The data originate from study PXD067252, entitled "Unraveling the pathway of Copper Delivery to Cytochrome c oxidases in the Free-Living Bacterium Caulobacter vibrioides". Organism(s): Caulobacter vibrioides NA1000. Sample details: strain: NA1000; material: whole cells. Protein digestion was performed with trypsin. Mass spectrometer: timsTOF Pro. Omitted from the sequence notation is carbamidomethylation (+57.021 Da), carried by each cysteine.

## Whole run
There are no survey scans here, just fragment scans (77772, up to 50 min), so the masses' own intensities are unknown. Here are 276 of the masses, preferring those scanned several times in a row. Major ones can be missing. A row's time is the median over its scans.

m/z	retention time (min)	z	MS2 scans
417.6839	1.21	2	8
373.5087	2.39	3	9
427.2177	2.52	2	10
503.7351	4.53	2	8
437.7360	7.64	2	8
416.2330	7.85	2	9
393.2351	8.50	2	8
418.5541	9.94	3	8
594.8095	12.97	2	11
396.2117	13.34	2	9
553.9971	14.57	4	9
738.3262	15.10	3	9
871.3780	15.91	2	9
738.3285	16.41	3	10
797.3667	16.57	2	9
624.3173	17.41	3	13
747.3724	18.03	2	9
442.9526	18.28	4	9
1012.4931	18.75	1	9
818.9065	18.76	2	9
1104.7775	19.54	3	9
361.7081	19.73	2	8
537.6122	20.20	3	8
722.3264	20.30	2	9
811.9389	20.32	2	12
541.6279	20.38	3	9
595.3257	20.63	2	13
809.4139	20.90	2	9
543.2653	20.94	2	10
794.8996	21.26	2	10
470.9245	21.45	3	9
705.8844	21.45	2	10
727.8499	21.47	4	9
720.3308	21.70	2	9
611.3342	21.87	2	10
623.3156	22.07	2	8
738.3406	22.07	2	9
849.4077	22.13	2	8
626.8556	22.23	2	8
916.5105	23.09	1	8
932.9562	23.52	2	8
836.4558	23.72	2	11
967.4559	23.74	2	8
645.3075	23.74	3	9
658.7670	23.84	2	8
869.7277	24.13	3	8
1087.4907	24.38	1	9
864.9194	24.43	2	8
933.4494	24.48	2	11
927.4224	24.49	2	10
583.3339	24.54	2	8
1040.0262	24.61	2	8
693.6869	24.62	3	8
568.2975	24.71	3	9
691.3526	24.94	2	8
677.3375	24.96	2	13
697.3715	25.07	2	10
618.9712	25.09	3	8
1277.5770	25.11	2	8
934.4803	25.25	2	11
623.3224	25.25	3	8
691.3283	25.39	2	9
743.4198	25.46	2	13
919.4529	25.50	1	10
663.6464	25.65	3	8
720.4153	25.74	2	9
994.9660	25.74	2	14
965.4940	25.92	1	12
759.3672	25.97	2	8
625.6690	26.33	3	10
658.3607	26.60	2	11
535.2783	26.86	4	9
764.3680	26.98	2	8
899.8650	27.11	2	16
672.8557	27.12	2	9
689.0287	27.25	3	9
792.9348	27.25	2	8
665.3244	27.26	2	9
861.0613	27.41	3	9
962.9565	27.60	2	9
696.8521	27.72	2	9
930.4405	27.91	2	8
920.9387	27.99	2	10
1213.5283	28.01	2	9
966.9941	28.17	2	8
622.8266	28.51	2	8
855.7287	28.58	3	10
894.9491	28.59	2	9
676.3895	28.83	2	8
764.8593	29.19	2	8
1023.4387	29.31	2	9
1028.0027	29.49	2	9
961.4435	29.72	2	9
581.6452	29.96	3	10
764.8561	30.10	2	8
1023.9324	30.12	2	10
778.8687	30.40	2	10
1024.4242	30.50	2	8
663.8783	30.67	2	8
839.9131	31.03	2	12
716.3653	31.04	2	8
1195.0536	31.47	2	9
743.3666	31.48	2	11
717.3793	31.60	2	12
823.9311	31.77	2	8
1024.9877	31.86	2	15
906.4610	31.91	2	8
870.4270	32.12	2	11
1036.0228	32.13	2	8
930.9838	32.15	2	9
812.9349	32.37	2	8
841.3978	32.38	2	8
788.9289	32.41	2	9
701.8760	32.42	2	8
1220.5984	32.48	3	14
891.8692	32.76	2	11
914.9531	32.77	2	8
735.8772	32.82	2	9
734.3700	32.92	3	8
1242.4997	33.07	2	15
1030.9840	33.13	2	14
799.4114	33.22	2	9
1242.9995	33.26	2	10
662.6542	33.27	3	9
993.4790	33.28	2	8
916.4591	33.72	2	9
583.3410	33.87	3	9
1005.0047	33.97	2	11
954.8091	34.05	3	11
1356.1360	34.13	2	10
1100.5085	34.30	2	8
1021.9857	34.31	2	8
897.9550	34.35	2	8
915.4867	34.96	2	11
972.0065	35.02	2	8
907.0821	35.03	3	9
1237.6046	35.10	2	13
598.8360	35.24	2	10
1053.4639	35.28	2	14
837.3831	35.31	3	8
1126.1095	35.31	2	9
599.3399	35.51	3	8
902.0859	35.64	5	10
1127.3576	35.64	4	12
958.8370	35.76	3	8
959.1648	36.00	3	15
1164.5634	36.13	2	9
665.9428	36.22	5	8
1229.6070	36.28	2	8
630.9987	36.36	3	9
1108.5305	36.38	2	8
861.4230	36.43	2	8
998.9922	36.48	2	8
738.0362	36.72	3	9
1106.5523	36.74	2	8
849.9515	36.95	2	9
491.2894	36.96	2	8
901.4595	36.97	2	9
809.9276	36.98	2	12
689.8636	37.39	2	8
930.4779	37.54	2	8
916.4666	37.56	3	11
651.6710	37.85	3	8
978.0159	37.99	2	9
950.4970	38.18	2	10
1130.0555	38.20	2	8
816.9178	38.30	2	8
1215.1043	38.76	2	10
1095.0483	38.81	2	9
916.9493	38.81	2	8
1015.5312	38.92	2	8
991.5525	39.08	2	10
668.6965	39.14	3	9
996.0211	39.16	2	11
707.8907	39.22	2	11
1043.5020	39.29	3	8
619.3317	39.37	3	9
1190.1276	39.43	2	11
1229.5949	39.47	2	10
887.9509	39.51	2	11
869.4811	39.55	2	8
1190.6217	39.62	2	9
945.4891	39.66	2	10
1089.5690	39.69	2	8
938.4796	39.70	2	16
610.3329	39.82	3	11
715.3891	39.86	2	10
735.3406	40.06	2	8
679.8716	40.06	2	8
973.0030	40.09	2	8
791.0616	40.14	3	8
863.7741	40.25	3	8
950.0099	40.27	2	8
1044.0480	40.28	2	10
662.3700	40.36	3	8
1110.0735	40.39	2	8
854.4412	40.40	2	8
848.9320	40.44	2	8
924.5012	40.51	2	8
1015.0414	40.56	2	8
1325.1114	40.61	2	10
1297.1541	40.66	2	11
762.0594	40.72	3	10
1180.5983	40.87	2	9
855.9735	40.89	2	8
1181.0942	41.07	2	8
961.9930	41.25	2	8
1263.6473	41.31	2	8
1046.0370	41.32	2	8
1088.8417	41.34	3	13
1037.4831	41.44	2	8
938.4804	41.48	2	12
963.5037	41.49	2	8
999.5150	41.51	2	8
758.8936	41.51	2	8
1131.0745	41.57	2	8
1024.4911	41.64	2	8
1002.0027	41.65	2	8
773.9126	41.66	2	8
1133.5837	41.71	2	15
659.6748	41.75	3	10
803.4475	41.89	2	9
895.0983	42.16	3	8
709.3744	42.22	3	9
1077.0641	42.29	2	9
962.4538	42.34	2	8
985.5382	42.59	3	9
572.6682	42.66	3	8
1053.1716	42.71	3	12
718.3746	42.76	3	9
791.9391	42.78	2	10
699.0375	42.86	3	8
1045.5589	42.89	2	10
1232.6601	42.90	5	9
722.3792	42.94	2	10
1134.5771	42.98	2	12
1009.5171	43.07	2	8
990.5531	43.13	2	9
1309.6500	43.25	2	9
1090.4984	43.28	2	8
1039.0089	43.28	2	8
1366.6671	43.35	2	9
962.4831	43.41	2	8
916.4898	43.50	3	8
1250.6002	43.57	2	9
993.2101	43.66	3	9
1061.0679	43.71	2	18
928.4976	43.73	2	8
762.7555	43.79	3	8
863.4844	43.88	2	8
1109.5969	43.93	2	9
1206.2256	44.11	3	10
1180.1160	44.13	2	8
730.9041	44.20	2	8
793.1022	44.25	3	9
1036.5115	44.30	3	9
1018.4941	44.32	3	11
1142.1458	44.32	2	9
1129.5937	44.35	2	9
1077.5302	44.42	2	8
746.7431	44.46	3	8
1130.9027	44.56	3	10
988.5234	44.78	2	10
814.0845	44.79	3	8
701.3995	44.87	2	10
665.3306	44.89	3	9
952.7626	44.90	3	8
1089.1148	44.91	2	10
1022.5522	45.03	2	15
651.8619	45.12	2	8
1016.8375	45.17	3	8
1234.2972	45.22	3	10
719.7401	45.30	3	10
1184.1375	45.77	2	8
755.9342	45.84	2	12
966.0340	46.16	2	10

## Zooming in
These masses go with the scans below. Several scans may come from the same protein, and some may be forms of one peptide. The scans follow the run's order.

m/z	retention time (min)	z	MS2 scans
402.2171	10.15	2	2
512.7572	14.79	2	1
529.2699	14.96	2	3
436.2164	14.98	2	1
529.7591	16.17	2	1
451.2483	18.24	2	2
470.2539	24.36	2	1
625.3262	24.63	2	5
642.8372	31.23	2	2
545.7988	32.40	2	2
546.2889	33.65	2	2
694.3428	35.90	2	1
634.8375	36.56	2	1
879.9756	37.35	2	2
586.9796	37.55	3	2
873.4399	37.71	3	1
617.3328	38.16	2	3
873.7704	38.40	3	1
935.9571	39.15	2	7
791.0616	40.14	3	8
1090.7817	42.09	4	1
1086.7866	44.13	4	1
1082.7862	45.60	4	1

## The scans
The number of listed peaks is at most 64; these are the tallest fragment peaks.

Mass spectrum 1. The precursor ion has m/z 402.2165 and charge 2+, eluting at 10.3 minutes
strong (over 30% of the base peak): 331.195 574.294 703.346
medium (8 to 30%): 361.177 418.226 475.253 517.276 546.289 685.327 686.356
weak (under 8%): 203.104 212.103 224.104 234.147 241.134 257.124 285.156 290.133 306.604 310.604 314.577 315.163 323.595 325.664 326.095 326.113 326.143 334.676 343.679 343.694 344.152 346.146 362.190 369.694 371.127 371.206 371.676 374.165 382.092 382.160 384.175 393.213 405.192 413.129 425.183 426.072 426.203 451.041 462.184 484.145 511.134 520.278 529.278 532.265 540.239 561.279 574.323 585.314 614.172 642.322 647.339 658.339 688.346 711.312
Fragment matches:
234.147	y2
315.163	y7-H2O++
331.195	y3
343.679	y8-H2O++
393.213	p-H2O++
418.226	y4
475.253	y5
546.289	y6
647.339	y7
686.356	y8-H2O
Suggested sequence: VGTAGSPSK, very high
Source protein: Flagellar hook protein FlgE (flgE, P35806)

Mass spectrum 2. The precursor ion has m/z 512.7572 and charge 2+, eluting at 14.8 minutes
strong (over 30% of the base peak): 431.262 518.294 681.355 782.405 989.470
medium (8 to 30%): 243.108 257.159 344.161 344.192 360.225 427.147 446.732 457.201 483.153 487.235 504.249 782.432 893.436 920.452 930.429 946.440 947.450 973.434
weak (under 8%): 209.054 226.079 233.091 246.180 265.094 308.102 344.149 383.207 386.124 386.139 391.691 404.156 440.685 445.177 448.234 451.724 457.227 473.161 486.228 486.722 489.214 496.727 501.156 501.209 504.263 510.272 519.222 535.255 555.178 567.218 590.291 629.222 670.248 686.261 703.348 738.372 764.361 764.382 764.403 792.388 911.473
Fragment matches:
226.079	b2-NH3
243.108	b2
246.180	y2
344.161	b3
360.225	y4
431.262	y5
446.732	y9-H2O++
489.214	b4-H2O
504.249	p-NH3++
518.294	y6
681.355	y7
764.403	y8-H2O
782.405	y8
893.436	y9-NH3
Suggested sequence: NQTYSAGGVK, very high
Source protein: Flagellar hook protein FlgE (flgE, P35806)

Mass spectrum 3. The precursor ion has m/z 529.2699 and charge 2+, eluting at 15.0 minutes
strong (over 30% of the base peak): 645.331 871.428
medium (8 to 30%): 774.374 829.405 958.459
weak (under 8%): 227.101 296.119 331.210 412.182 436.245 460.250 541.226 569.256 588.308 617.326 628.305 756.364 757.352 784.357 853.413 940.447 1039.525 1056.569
Fragment matches:
227.101	int PE
331.210	y3
412.182	int PEGQ
460.250	y4
541.226	int PEGQE
588.308	y5
628.305	y6-NH3
645.331	y6
756.364	y7-H2O
757.352	y7-NH3
774.374	y7
784.357	b8
853.413	y8-H2O
871.428	y8
940.447	y9-H2O
958.459	y9
Suggested sequence: VSPEGQEGVR, very high
Source protein: Methylglutaconyl-CoA hydratase (CCNA_02251, A0A0H3CA75)

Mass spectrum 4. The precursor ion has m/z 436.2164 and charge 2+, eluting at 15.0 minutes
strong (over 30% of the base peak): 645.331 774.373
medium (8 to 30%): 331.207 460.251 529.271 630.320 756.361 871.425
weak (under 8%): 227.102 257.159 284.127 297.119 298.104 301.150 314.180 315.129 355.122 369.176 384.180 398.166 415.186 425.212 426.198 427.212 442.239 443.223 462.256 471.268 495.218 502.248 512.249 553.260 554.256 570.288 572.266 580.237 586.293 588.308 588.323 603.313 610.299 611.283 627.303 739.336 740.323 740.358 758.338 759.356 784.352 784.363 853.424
Relative to scan 3, the neutral mass is about 186.11 Da lighter. Shared peaks include that scan's y3, y4, y5, y6 and y7.
Fragment matches:
227.102	b2
257.159	y2-NH3
284.127	b3
297.119	int EGQ-H2O
314.180	y3-NH3
315.129	int EGQ
331.207	y3
427.212	p-H2O++
442.239	y4-H2O
443.223	y4-NH3
460.251	y4
580.237	b6-H2O
588.308	y5
645.331	y6
756.361	y7-H2O
774.373	y7
871.425	p
Suggested sequence: PEGQEGVR, very high
Source protein: Methylglutaconyl-CoA hydratase (CCNA_02251, A0A0H3CA75)

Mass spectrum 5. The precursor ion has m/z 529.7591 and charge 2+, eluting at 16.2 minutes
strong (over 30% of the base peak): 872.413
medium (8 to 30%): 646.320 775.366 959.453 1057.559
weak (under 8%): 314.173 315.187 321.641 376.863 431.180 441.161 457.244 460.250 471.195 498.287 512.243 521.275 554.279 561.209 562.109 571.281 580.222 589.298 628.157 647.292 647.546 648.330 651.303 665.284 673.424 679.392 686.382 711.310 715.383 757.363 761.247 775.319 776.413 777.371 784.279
Compared with scan 3, this peptide measures about 0.98 Da heavier. Shared peaks include that scan's y4. Shifted by that mass: scan 3's y5 to 589.298, y6 to 646.320, y7 to 775.366, y8 to 872.413, y9 to 959.453.
Fragment matches:
460.250	y4
571.281	y5-H2O
589.298	y5
646.320	y6
757.363	y7-H2O
775.366	y7
872.413	y8
959.453	y9
Suggested sequence: VSPEGQ(+0.98)EGVR, very high
Source protein: Methylglutaconyl-CoA hydratase (CCNA_02251, A0A0H3CA75)

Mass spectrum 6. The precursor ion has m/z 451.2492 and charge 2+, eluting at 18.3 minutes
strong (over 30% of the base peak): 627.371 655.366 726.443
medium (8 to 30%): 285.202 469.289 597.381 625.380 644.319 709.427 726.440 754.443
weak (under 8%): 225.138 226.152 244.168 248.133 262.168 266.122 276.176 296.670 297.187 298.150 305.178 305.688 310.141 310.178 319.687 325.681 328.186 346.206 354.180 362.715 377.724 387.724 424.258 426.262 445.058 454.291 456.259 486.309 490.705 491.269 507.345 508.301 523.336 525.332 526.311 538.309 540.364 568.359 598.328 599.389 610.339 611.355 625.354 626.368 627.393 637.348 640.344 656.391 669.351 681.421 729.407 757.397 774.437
Fragment matches:
285.202	b2
328.186	b5++
377.724	b6++
469.289	b4
627.371	a5
637.348	b5-H2O
655.366	b5
726.440	a6
754.443	b6
Suggested sequence: RKPSWVE, moderate
Source protein: Methylglutaconyl-CoA hydratase (CCNA_02251, A0A0H3CA75), if the peptide is right

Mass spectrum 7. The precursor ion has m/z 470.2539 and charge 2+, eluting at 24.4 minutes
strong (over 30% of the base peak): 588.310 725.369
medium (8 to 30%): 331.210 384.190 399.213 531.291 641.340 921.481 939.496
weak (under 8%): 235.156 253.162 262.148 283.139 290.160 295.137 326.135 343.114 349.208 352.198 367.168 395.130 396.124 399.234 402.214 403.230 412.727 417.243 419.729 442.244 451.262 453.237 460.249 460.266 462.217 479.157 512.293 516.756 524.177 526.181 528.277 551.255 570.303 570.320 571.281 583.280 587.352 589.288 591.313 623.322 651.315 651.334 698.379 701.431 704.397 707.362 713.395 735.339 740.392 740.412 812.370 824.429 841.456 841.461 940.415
Fragment matches:
331.210	y3
352.198	b3
419.729	y8++
442.244	y4-H2O
460.249	y4
531.291	y5
570.303	y6-H2O
571.281	y6-NH3
588.310	y6
707.362	y7-H2O
725.369	y7
939.496	p
Suggested sequence: TLHGAEGVR, very high
Source protein: Methylglutaconyl-CoA hydratase (CCNA_02251, A0A0H3CA75)

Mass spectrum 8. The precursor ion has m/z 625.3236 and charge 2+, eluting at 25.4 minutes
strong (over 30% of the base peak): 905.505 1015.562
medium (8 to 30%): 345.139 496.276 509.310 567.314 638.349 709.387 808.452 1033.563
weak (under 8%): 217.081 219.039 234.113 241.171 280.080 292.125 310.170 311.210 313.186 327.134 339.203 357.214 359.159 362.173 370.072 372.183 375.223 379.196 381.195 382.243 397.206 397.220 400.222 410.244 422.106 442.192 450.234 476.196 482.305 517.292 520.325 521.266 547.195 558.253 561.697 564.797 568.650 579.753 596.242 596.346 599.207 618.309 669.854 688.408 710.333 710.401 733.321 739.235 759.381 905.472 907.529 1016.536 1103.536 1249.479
Fragment matches:
217.081	b2
313.186	int VAAA
339.203	int PVAA
345.139	b3
379.196	y3-H2O
397.206	y3
442.192	b4
496.276	y4
509.310	int PVAAAV
517.292	y10++
567.314	y5
638.349	y6
709.387	y7
808.452	y8
905.505	y9
1015.562	y10-H2O
1016.536	y10-NH3
1033.563	y10
1103.536	b11
Suggested sequence: SEQPVAAAVSYK, very high
Source protein: Flagellar hook protein FlgE (flgE, P35806)

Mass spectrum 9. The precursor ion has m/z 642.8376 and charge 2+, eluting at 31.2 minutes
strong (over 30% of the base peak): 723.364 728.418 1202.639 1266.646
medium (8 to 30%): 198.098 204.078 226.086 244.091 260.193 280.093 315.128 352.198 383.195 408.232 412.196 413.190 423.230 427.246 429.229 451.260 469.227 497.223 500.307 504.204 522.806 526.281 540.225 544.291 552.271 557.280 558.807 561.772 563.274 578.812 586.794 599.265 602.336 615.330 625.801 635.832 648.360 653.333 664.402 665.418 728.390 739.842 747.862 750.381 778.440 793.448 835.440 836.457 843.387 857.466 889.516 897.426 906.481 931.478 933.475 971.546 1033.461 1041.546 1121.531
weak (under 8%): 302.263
Fragment matches:
226.086	b2-H2O
244.091	b2
260.193	y2
315.128	b3
429.229	y7++
526.281	y4-H2O
540.225	b5-NH3
544.291	y4
578.812	y10++
615.330	y5
723.364	b7-H2O
728.418	y6
857.466	y7
1121.531	b10-NH3
Suggested sequence: QDALELAHM(+15.99)LK, very high
Source protein: Methylglutaconyl-CoA hydratase (CCNA_02251, A0A0H3CA75)

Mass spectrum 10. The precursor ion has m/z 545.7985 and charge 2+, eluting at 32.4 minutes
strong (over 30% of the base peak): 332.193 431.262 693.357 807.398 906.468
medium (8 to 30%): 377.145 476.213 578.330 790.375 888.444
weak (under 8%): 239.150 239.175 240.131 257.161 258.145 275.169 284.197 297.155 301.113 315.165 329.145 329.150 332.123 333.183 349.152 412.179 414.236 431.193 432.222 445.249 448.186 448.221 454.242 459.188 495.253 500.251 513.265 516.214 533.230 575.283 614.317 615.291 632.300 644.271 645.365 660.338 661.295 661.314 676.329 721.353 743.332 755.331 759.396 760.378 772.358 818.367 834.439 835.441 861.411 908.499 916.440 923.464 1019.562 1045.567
Fragment matches:
257.161	y2-H2O
258.145	y2-NH3
275.169	y2
284.197	b3
315.165	y3-NH3
329.145	int VND
332.193	y3
377.145	int NDF
414.236	y4-NH3
431.262	y4
432.222	int FVGQ
476.213	int VNDF
495.253	b5-H2O
513.265	b5
578.330	y5
660.338	b6
676.329	y6-NH3
693.357	y6
759.396	b7
790.375	y7-NH3
807.398	y7
906.468	y8
1019.562	y9
Suggested sequence: ALVNDFVGQK, very high
Source protein: Methylglutaconyl-CoA hydratase (CCNA_02251, A0A0H3CA75)

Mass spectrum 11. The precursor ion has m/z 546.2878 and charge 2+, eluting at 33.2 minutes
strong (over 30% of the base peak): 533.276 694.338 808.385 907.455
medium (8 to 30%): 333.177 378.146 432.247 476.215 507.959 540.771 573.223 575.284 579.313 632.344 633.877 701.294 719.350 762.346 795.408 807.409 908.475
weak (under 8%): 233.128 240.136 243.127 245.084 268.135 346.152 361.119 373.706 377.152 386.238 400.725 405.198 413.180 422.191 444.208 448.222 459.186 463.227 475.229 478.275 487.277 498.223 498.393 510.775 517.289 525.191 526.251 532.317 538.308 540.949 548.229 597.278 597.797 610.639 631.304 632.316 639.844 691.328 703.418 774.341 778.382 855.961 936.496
Compared with scan 10, this peptide measures about 0.98 Da heavier. Moved by the same mass: scan 10's y3 to 333.177, y4 to 432.247, y5 to 579.313, y6 to 694.338, y7 to 808.385.
Fragment matches:
333.177	y3
432.247	y4
476.215	int VNDF
510.775	y9++
579.313	y5
694.338	y6
808.385	y7
907.455	y8
Suggested sequence: ALVNDFVGQ(+0.98)K, very high
Source protein: Methylglutaconyl-CoA hydratase (CCNA_02251, A0A0H3CA75)

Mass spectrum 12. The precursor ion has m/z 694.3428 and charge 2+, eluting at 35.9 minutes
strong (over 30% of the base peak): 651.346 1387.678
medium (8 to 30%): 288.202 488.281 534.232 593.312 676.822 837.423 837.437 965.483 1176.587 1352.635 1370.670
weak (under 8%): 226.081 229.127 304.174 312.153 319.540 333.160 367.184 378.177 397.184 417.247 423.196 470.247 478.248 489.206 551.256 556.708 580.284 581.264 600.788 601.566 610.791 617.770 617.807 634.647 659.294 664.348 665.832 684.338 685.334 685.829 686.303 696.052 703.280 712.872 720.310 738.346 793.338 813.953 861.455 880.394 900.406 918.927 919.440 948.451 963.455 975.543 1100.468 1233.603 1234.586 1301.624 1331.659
Fragment matches:
288.202	y2
397.184	int GPNQ
417.247	y3
423.196	b5
488.281	y4
534.232	b6-NH3
551.256	b6
580.284	y9-NH3++
651.346	y5
665.832	y11++
685.334	p-H2O++
685.829	p-NH3++
720.310	b7-NH3
837.423	y6
900.406	b8
948.451	y7-NH3
965.483	y7
1100.468	b10
1176.587	y9
1233.603	y10
1387.678	p
Suggested sequence: GPGPNQWYAELR, very high
Source protein: Flagellar hook protein FlgE (flgE, P35806)

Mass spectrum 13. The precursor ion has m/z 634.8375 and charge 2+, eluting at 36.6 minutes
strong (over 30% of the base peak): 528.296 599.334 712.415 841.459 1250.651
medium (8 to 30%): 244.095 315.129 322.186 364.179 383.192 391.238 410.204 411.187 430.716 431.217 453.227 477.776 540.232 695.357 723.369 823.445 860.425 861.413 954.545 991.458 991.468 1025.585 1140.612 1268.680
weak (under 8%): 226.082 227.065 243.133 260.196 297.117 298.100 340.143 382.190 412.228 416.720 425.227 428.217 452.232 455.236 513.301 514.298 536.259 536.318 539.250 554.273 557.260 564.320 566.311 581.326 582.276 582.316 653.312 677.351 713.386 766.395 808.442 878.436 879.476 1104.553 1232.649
Against scan 9, this peptide measures about 16.00 Da lighter. Recurring here: that scan's b2, b3 and y2. Shifted by that mass: that scan's y4 to 528.296, y5 to 599.334, y6 to 712.415, y7 to 841.459.
Fragment matches:
226.082	b2-H2O
227.065	b2-NH3
243.133	int LE
244.095	b2
260.196	y2
297.117	b3-H2O
298.100	b3-NH3
315.129	b3
322.186	int LAH
340.143	int AHM
382.190	int HML
391.238	y3
410.204	b4-H2O
411.187	b4-NH3
412.228	y7-H2O++
428.217	b4
430.716	b8-H2O++
453.227	int LAHM
477.776	y8++
513.301	y9++
528.296	y4
539.250	b5-H2O
540.232	b5-NH3
557.260	b5
582.316	y5-NH3
599.334	y5
653.312	b6-NH3
712.415	y6
723.369	b7-H2O
823.445	y7-H2O
841.459	y7
860.425	b8-H2O
861.413	b8-NH3
878.436	b8
954.545	y8
991.468	b9-H2O
1025.585	y9
1104.553	b10-H2O
1140.612	y10
Suggested sequence: QDALELAHMLK, very high
Source protein: Methylglutaconyl-CoA hydratase (CCNA_02251, A0A0H3CA75)

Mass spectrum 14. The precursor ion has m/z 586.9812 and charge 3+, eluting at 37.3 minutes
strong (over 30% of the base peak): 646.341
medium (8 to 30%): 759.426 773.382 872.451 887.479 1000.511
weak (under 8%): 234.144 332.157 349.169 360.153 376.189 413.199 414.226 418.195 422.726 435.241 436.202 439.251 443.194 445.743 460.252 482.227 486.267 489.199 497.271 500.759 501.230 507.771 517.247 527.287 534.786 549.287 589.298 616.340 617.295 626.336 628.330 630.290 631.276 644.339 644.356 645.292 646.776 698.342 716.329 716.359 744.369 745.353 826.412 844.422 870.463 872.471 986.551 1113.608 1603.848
Fragment matches:
234.144	y2
349.169	y3
360.153	int PDF
376.189	int FEV
418.195	y4-H2O
435.241	y8-H2O++
436.202	y4
489.199	int PDFE
497.271	b5
500.759	b9++
549.287	y5
626.336	b6-H2O
628.330	y6-H2O
644.339	b6
646.341	y6
716.329	int PDFEVQ
759.426	y7
773.382	b7
870.463	y8-NH3
872.451	b8
887.479	y8
986.551	y9
1000.511	b9
1113.608	b10
Suggested sequence: GVKPDFEVQIPLSDSK, very high
Source protein: Flagellar hook protein FlgE (flgE, P35806)

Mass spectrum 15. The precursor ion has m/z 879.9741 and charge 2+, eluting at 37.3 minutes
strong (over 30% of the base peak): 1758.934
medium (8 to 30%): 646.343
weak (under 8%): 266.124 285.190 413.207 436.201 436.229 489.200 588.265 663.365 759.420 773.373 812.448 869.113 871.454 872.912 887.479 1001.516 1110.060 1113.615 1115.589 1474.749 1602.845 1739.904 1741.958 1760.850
The same neutral mass as scan 14, at another charge and at about the same time. Shared peaks include that scan's b7, b10, y4, y6, y7 and y8.
Fragment matches:
285.190	b3
436.201	y4
489.200	int PDFE
588.265	int PDFEV
646.343	y6
759.420	y7
773.373	b7
871.454	p-NH3++
887.479	y8
1113.615	b10
1115.589	y10
1474.749	y13
1602.845	y14
Suggested sequence: GVKPDFEVQIPLSDSK, high
Source protein: Flagellar hook protein FlgE (flgE, P35806)

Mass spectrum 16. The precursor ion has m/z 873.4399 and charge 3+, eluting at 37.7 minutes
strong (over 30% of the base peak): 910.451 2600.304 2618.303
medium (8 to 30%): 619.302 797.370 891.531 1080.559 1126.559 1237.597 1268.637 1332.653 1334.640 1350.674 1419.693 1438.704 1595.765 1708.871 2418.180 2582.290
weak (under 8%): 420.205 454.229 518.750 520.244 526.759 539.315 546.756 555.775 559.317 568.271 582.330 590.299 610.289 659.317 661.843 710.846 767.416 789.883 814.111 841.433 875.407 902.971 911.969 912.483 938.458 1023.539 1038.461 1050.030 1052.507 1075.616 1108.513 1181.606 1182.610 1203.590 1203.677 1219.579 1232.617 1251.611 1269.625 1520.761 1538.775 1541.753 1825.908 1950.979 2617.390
Fragment matches:
420.205	y4
454.229	int PGDLA
526.759	b11++
546.756	b12-NH3++
568.271	int PGDLAN
582.330	b6
610.289	b13-H2O++
619.302	b13++
710.846	b15-NH3++
767.416	b8
789.883	b17-NH3++
797.370	y7
902.971	b19-NH3++
910.451	y8
938.458	b10
1023.539	y9
1052.507	b11
1080.559	y10
1181.606	y11
1182.610	y11 isotope
1219.579	b13-H2O
1237.597	b13
1251.611	y12-NH3
1268.637	y12
1332.653	b14-H2O
1350.674	b14
1419.693	b15-H2O
1520.761	b16-H2O
1538.775	b16
1595.765	b17
1708.871	b18
1950.979	b20
2618.303	p
Suggested sequence: AKPGDLANNGNGQISTGIIEFTTDGK, very high
Source protein: Flagellar hook protein FlgE (flgE, P35806)

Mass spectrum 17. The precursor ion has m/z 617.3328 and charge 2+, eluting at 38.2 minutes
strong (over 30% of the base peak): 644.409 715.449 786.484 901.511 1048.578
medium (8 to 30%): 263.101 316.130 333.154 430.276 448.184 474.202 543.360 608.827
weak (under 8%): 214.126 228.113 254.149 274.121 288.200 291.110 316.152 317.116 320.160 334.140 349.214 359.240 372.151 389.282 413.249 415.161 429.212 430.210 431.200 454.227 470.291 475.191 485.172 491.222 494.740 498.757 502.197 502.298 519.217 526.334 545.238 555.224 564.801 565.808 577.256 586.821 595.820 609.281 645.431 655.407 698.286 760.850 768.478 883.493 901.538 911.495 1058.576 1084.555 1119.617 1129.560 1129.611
Fragment matches:
263.101	int FD
288.200	y2
316.130	b3-NH3
333.154	b3
334.140	int AFD
359.240	y3
413.249	y4-NH3
430.276	y4
448.184	b4
491.222	a5
502.197	b5-NH3
519.217	b5
526.334	y5-NH3
543.360	y5
608.827	p-NH3++
644.409	y6
715.449	y7
768.478	y8-H2O
786.484	y8
883.493	y9-H2O
901.511	y9
1048.578	y10
1119.617	y11
Suggested sequence: NAFDAATIAALR, very high
Source protein: Methylglutaconyl-CoA hydratase (CCNA_02251, A0A0H3CA75)

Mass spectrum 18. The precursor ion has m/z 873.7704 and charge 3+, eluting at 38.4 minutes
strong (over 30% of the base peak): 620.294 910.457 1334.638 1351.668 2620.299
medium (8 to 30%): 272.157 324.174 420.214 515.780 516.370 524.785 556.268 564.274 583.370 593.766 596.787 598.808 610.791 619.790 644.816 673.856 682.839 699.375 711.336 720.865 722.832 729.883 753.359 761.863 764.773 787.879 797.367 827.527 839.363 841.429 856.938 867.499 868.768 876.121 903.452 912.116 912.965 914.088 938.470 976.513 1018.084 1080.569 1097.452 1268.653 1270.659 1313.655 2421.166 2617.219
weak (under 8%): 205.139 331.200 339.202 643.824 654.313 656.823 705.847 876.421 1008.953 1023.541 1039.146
Relative to scan 16, this peptide measures about 0.99 Da heavier. Recurring here: scan 16's b10, y4, y7, y8, y9, y10 and y12. Shifted by that mass, divided by the ion's charge: scan 16's b13++ to 619.790, b14 to 1351.668.
Fragment matches:
420.214	y4
610.791	b13-H2O++
619.790	b13++
682.839	y13-NH3++
711.336	b15-NH3++
761.863	b16-NH3++
797.367	y7
841.429	y16++
903.452	b19-NH3++
910.457	y8
938.470	b10
976.513	b20++
1023.541	y9
1080.569	y10
1268.653	y12
1334.638	b14-NH3
1351.668	b14
Suggested sequence: AKPGDLANNGN(+0.98)GQISTGIIEFTTDGK, moderate; AKPGDLANNGNGQ(+0.98)ISTGIIEFTTDGK, very low; AKPGDLANN(+0.98)GNGQISTGIIEFTTDGK, very low
Source protein: Flagellar hook protein FlgE (flgE, P35806)

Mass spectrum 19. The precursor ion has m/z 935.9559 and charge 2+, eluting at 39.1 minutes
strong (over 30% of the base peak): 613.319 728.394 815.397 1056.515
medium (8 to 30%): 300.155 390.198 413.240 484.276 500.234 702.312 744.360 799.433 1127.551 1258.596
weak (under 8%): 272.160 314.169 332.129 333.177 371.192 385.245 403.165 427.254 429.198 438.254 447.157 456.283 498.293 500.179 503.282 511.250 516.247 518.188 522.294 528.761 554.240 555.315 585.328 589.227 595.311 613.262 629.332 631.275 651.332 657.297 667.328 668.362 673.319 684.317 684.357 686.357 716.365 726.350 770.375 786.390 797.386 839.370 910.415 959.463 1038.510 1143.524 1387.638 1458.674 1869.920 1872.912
Fragment matches:
272.160	a3
300.155	b3
314.169	int IAE
332.129	int AEM
333.177	y3
385.245	a4
390.198	y4
403.165	int AEMA
413.240	b4
427.254	int LIAE
456.283	a5
484.276	b5
503.282	y5
511.250	int PGAIGD
528.761	y11++
554.240	int PCAPGA
585.328	a6
595.311	b6-H2O
613.319	b6
716.365	a7
726.350	b7-H2O
728.394	y8
744.360	b7
797.386	b8-H2O
799.433	y9
815.397	b8
959.463	y10
1038.510	y11-H2O
1056.515	y11
1127.551	y12
1143.524	b11
1258.596	y13
1387.638	y14
1458.674	y15
Suggested sequence: DALIAEMAPCAPGAIGDAK, very high
Source protein: Methylglutaconyl-CoA hydratase (CCNA_02251, A0A0H3CA75)

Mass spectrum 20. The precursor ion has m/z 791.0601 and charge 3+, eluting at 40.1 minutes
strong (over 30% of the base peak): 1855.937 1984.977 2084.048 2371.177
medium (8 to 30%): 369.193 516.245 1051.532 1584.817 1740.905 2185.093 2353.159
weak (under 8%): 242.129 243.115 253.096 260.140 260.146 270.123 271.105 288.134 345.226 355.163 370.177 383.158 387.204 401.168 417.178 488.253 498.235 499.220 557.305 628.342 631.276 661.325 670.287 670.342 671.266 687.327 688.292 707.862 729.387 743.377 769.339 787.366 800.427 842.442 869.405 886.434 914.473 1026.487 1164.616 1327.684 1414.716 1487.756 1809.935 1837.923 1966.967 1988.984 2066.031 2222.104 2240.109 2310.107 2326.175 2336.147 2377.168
Fragment matches: no ion series assigned
Suggested sequence: no reliable match
Seems to contain ions of: WTVENGVVASYIHNATAPDLGR (3+, m/z 790.73): b2 288.134, y3 345.226, b3 387.204, b4 516.245, y5 557.305, y6 628.342, y7 729.387, y8 800.427, y9 914.473, y10 1051.532, y11 1164.616, y12 1327.684, y13 1414.716, y15 1584.817, y17 1740.905

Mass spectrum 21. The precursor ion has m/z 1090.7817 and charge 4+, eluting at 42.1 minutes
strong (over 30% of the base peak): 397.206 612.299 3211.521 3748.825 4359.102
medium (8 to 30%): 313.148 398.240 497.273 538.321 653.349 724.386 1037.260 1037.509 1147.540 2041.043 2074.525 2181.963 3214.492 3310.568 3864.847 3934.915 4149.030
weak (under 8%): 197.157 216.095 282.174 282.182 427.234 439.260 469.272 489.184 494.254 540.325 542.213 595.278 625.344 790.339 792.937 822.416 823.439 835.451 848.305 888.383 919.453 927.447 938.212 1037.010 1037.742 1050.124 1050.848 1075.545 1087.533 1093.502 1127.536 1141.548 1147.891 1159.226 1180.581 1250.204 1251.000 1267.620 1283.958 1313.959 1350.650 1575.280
Fragment matches:
216.095	b2
282.182	int PIA
313.148	b3
397.206	int PIAD
497.273	b5
538.321	int PIVEV
595.278	b6-NH3
612.299	b6
1037.010	y38++++
1037.260	y38++++ isotope
1037.509	y38++++ 2nd isotope
3211.521	y29
3214.492	b31-H2O
3310.568	y30
3748.825	y34
3934.915	y36
Suggested sequence: TNPIADPIVEVPDTDAM(+15.99)SPLVHM(+15.99)DSTPEGAVTVWINRPDK, low
Source protein: Methylglutaconyl-CoA hydratase (CCNA_02251, A0A0H3CA75), if the peptide is right

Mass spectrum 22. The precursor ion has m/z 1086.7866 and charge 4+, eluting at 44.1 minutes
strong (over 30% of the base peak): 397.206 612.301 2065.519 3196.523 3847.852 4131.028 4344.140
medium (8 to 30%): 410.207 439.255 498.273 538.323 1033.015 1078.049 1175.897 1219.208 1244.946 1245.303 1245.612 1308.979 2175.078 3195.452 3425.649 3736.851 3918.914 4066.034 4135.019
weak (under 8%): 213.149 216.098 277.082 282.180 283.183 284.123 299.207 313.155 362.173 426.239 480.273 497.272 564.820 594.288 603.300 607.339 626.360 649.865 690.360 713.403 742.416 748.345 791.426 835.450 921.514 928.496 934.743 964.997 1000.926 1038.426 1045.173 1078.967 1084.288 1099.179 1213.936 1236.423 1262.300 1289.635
Fragment matches:
216.098	b2
282.180	int PIA
284.123	int ADP
313.155	b3
397.206	int PIAD
426.239	b4
439.255	int PIVE
497.272	b5
498.273	y4-NH3
538.323	int PIVEV
564.820	y9++
594.288	b6-H2O
612.301	b6
649.865	y11++
742.416	y6
791.426	y14++
921.514	b9
928.496	y7
1033.015	y38++++
1244.946	y34+++
3195.452	y29
3847.852	y35
3918.914	y36
4066.034	b38-NH3
4344.140	p
Suggested sequence: TNPIADPIVEVPDTDAMSPLVHM(+15.99)DSTPEGAVTVWINRPDK, low; TNPIADPIVEVPDTDAM(+15.99)SPLVHMDSTPEGAVTVWINRPDK, low
Source protein: Methylglutaconyl-CoA hydratase (CCNA_02251, A0A0H3CA75)

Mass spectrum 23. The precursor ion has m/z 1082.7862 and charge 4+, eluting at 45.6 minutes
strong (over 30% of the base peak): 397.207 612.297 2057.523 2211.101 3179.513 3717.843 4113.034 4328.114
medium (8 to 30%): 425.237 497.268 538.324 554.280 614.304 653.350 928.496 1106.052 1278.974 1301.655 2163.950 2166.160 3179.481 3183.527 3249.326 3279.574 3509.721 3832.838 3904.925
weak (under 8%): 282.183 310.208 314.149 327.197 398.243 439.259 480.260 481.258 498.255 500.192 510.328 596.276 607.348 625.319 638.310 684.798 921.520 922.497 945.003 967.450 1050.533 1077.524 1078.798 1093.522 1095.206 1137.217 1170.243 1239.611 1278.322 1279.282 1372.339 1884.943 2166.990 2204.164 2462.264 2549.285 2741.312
Fragment matches:
282.183	int PIA
397.207	int PIAD
425.237	int DPIV
481.258	int LVHM
497.268	b5
538.324	int PIVEV
607.348	int PIADPI
612.297	b6
921.520	b9
928.496	y7
1050.533	b10
1093.522	y30+++
1239.611	y34+++
1301.655	y36+++
1884.943	y17
2462.264	y22
2549.285	y23
3179.513	y29
3183.527	b31-NH3
4113.034	y38
4328.114	p
Suggested sequence: TNPIADPIVEVPDTDAMSPLVHMDSTPEGAVTVWINRPDK, high
Source protein: Methylglutaconyl-CoA hydratase (CCNA_02251, A0A0H3CA75)

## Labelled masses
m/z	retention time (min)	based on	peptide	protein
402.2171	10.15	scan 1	VGTAGSPSK	flgE
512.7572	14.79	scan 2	NQTYSAGGVK	flgE
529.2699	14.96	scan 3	VSPEGQEGVR	Methylglutaconyl-CoA hydratase (A0A0H3CA75)
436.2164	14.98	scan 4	PEGQEGVR	Methylglutaconyl-CoA hydratase (A0A0H3CA75)
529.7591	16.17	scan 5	VSPEGQ(+0.98)EGVR	Methylglutaconyl-CoA hydratase (A0A0H3CA75)
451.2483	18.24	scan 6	RKPSWVE (uncertain)	Methylglutaconyl-CoA hydratase (A0A0H3CA75), if the peptide is right
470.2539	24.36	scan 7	TLHGAEGVR	Methylglutaconyl-CoA hydratase (A0A0H3CA75)
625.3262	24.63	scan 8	SEQPVAAAVSYK	flgE
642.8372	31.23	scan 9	QDALELAHM(+15.99)LK	Methylglutaconyl-CoA hydratase (A0A0H3CA75)
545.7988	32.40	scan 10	ALVNDFVGQK	Methylglutaconyl-CoA hydratase (A0A0H3CA75)
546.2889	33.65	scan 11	ALVNDFVGQ(+0.98)K	Methylglutaconyl-CoA hydratase (A0A0H3CA75)
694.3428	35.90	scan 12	GPGPNQWYAELR	flgE
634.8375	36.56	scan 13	QDALELAHMLK	Methylglutaconyl-CoA hydratase (A0A0H3CA75)
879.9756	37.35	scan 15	GVKPDFEVQIPLSDSK	flgE
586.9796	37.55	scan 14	GVKPDFEVQIPLSDSK	flgE
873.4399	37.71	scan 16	AKPGDLANNGNGQISTGIIEFTTDGK	flgE
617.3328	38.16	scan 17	NAFDAATIAALR	Methylglutaconyl-CoA hydratase (A0A0H3CA75)
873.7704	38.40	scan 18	AKPGDLANNGN(+0.98)GQISTGIIEFTTDGK (site uncertain)	flgE
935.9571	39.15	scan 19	DALIAEMAPCAPGAIGDAK	Methylglutaconyl-CoA hydratase (A0A0H3CA75)
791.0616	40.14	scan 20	unlabelled	-
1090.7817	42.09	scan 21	TNPIADPIVEVPDTDAM(+15.99)SPLVHM(+15.99)DSTPEGAVTVWINRPDK (uncertain)	Methylglutaconyl-CoA hydratase (A0A0H3CA75), if the peptide is right
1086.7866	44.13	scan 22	TNPIADPIVEVPDTDAMSPLVHM(+15.99)DSTPEGAVTVWINRPDK (site uncertain)	Methylglutaconyl-CoA hydratase (A0A0H3CA75)
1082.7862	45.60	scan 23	TNPIADPIVEVPDTDAMSPLVHMDSTPEGAVTVWINRPDK	Methylglutaconyl-CoA hydratase (A0A0H3CA75)

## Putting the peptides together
- Scans 1, 2, 8, 12, 14, 15, 16 and 18: 6 peptides of Flagellar hook protein FlgE (flgE, P35806). These scans cover residues 53-62, 179-199, 326-341 and 354-391 of its 591 residues.
- Scans 3, 4, 5, 7, 9, 10, 11, 13, 17, 19, 22 and 23: 8 peptides of Methylglutaconyl-CoA hydratase (CCNA_02251, A0A0H3CA75). These scans cover residues 2-41, 43-54, 59-67, 100-110, 212-240 and 258-267 of its 279 residues. Scans 6 and 21 may belong here too.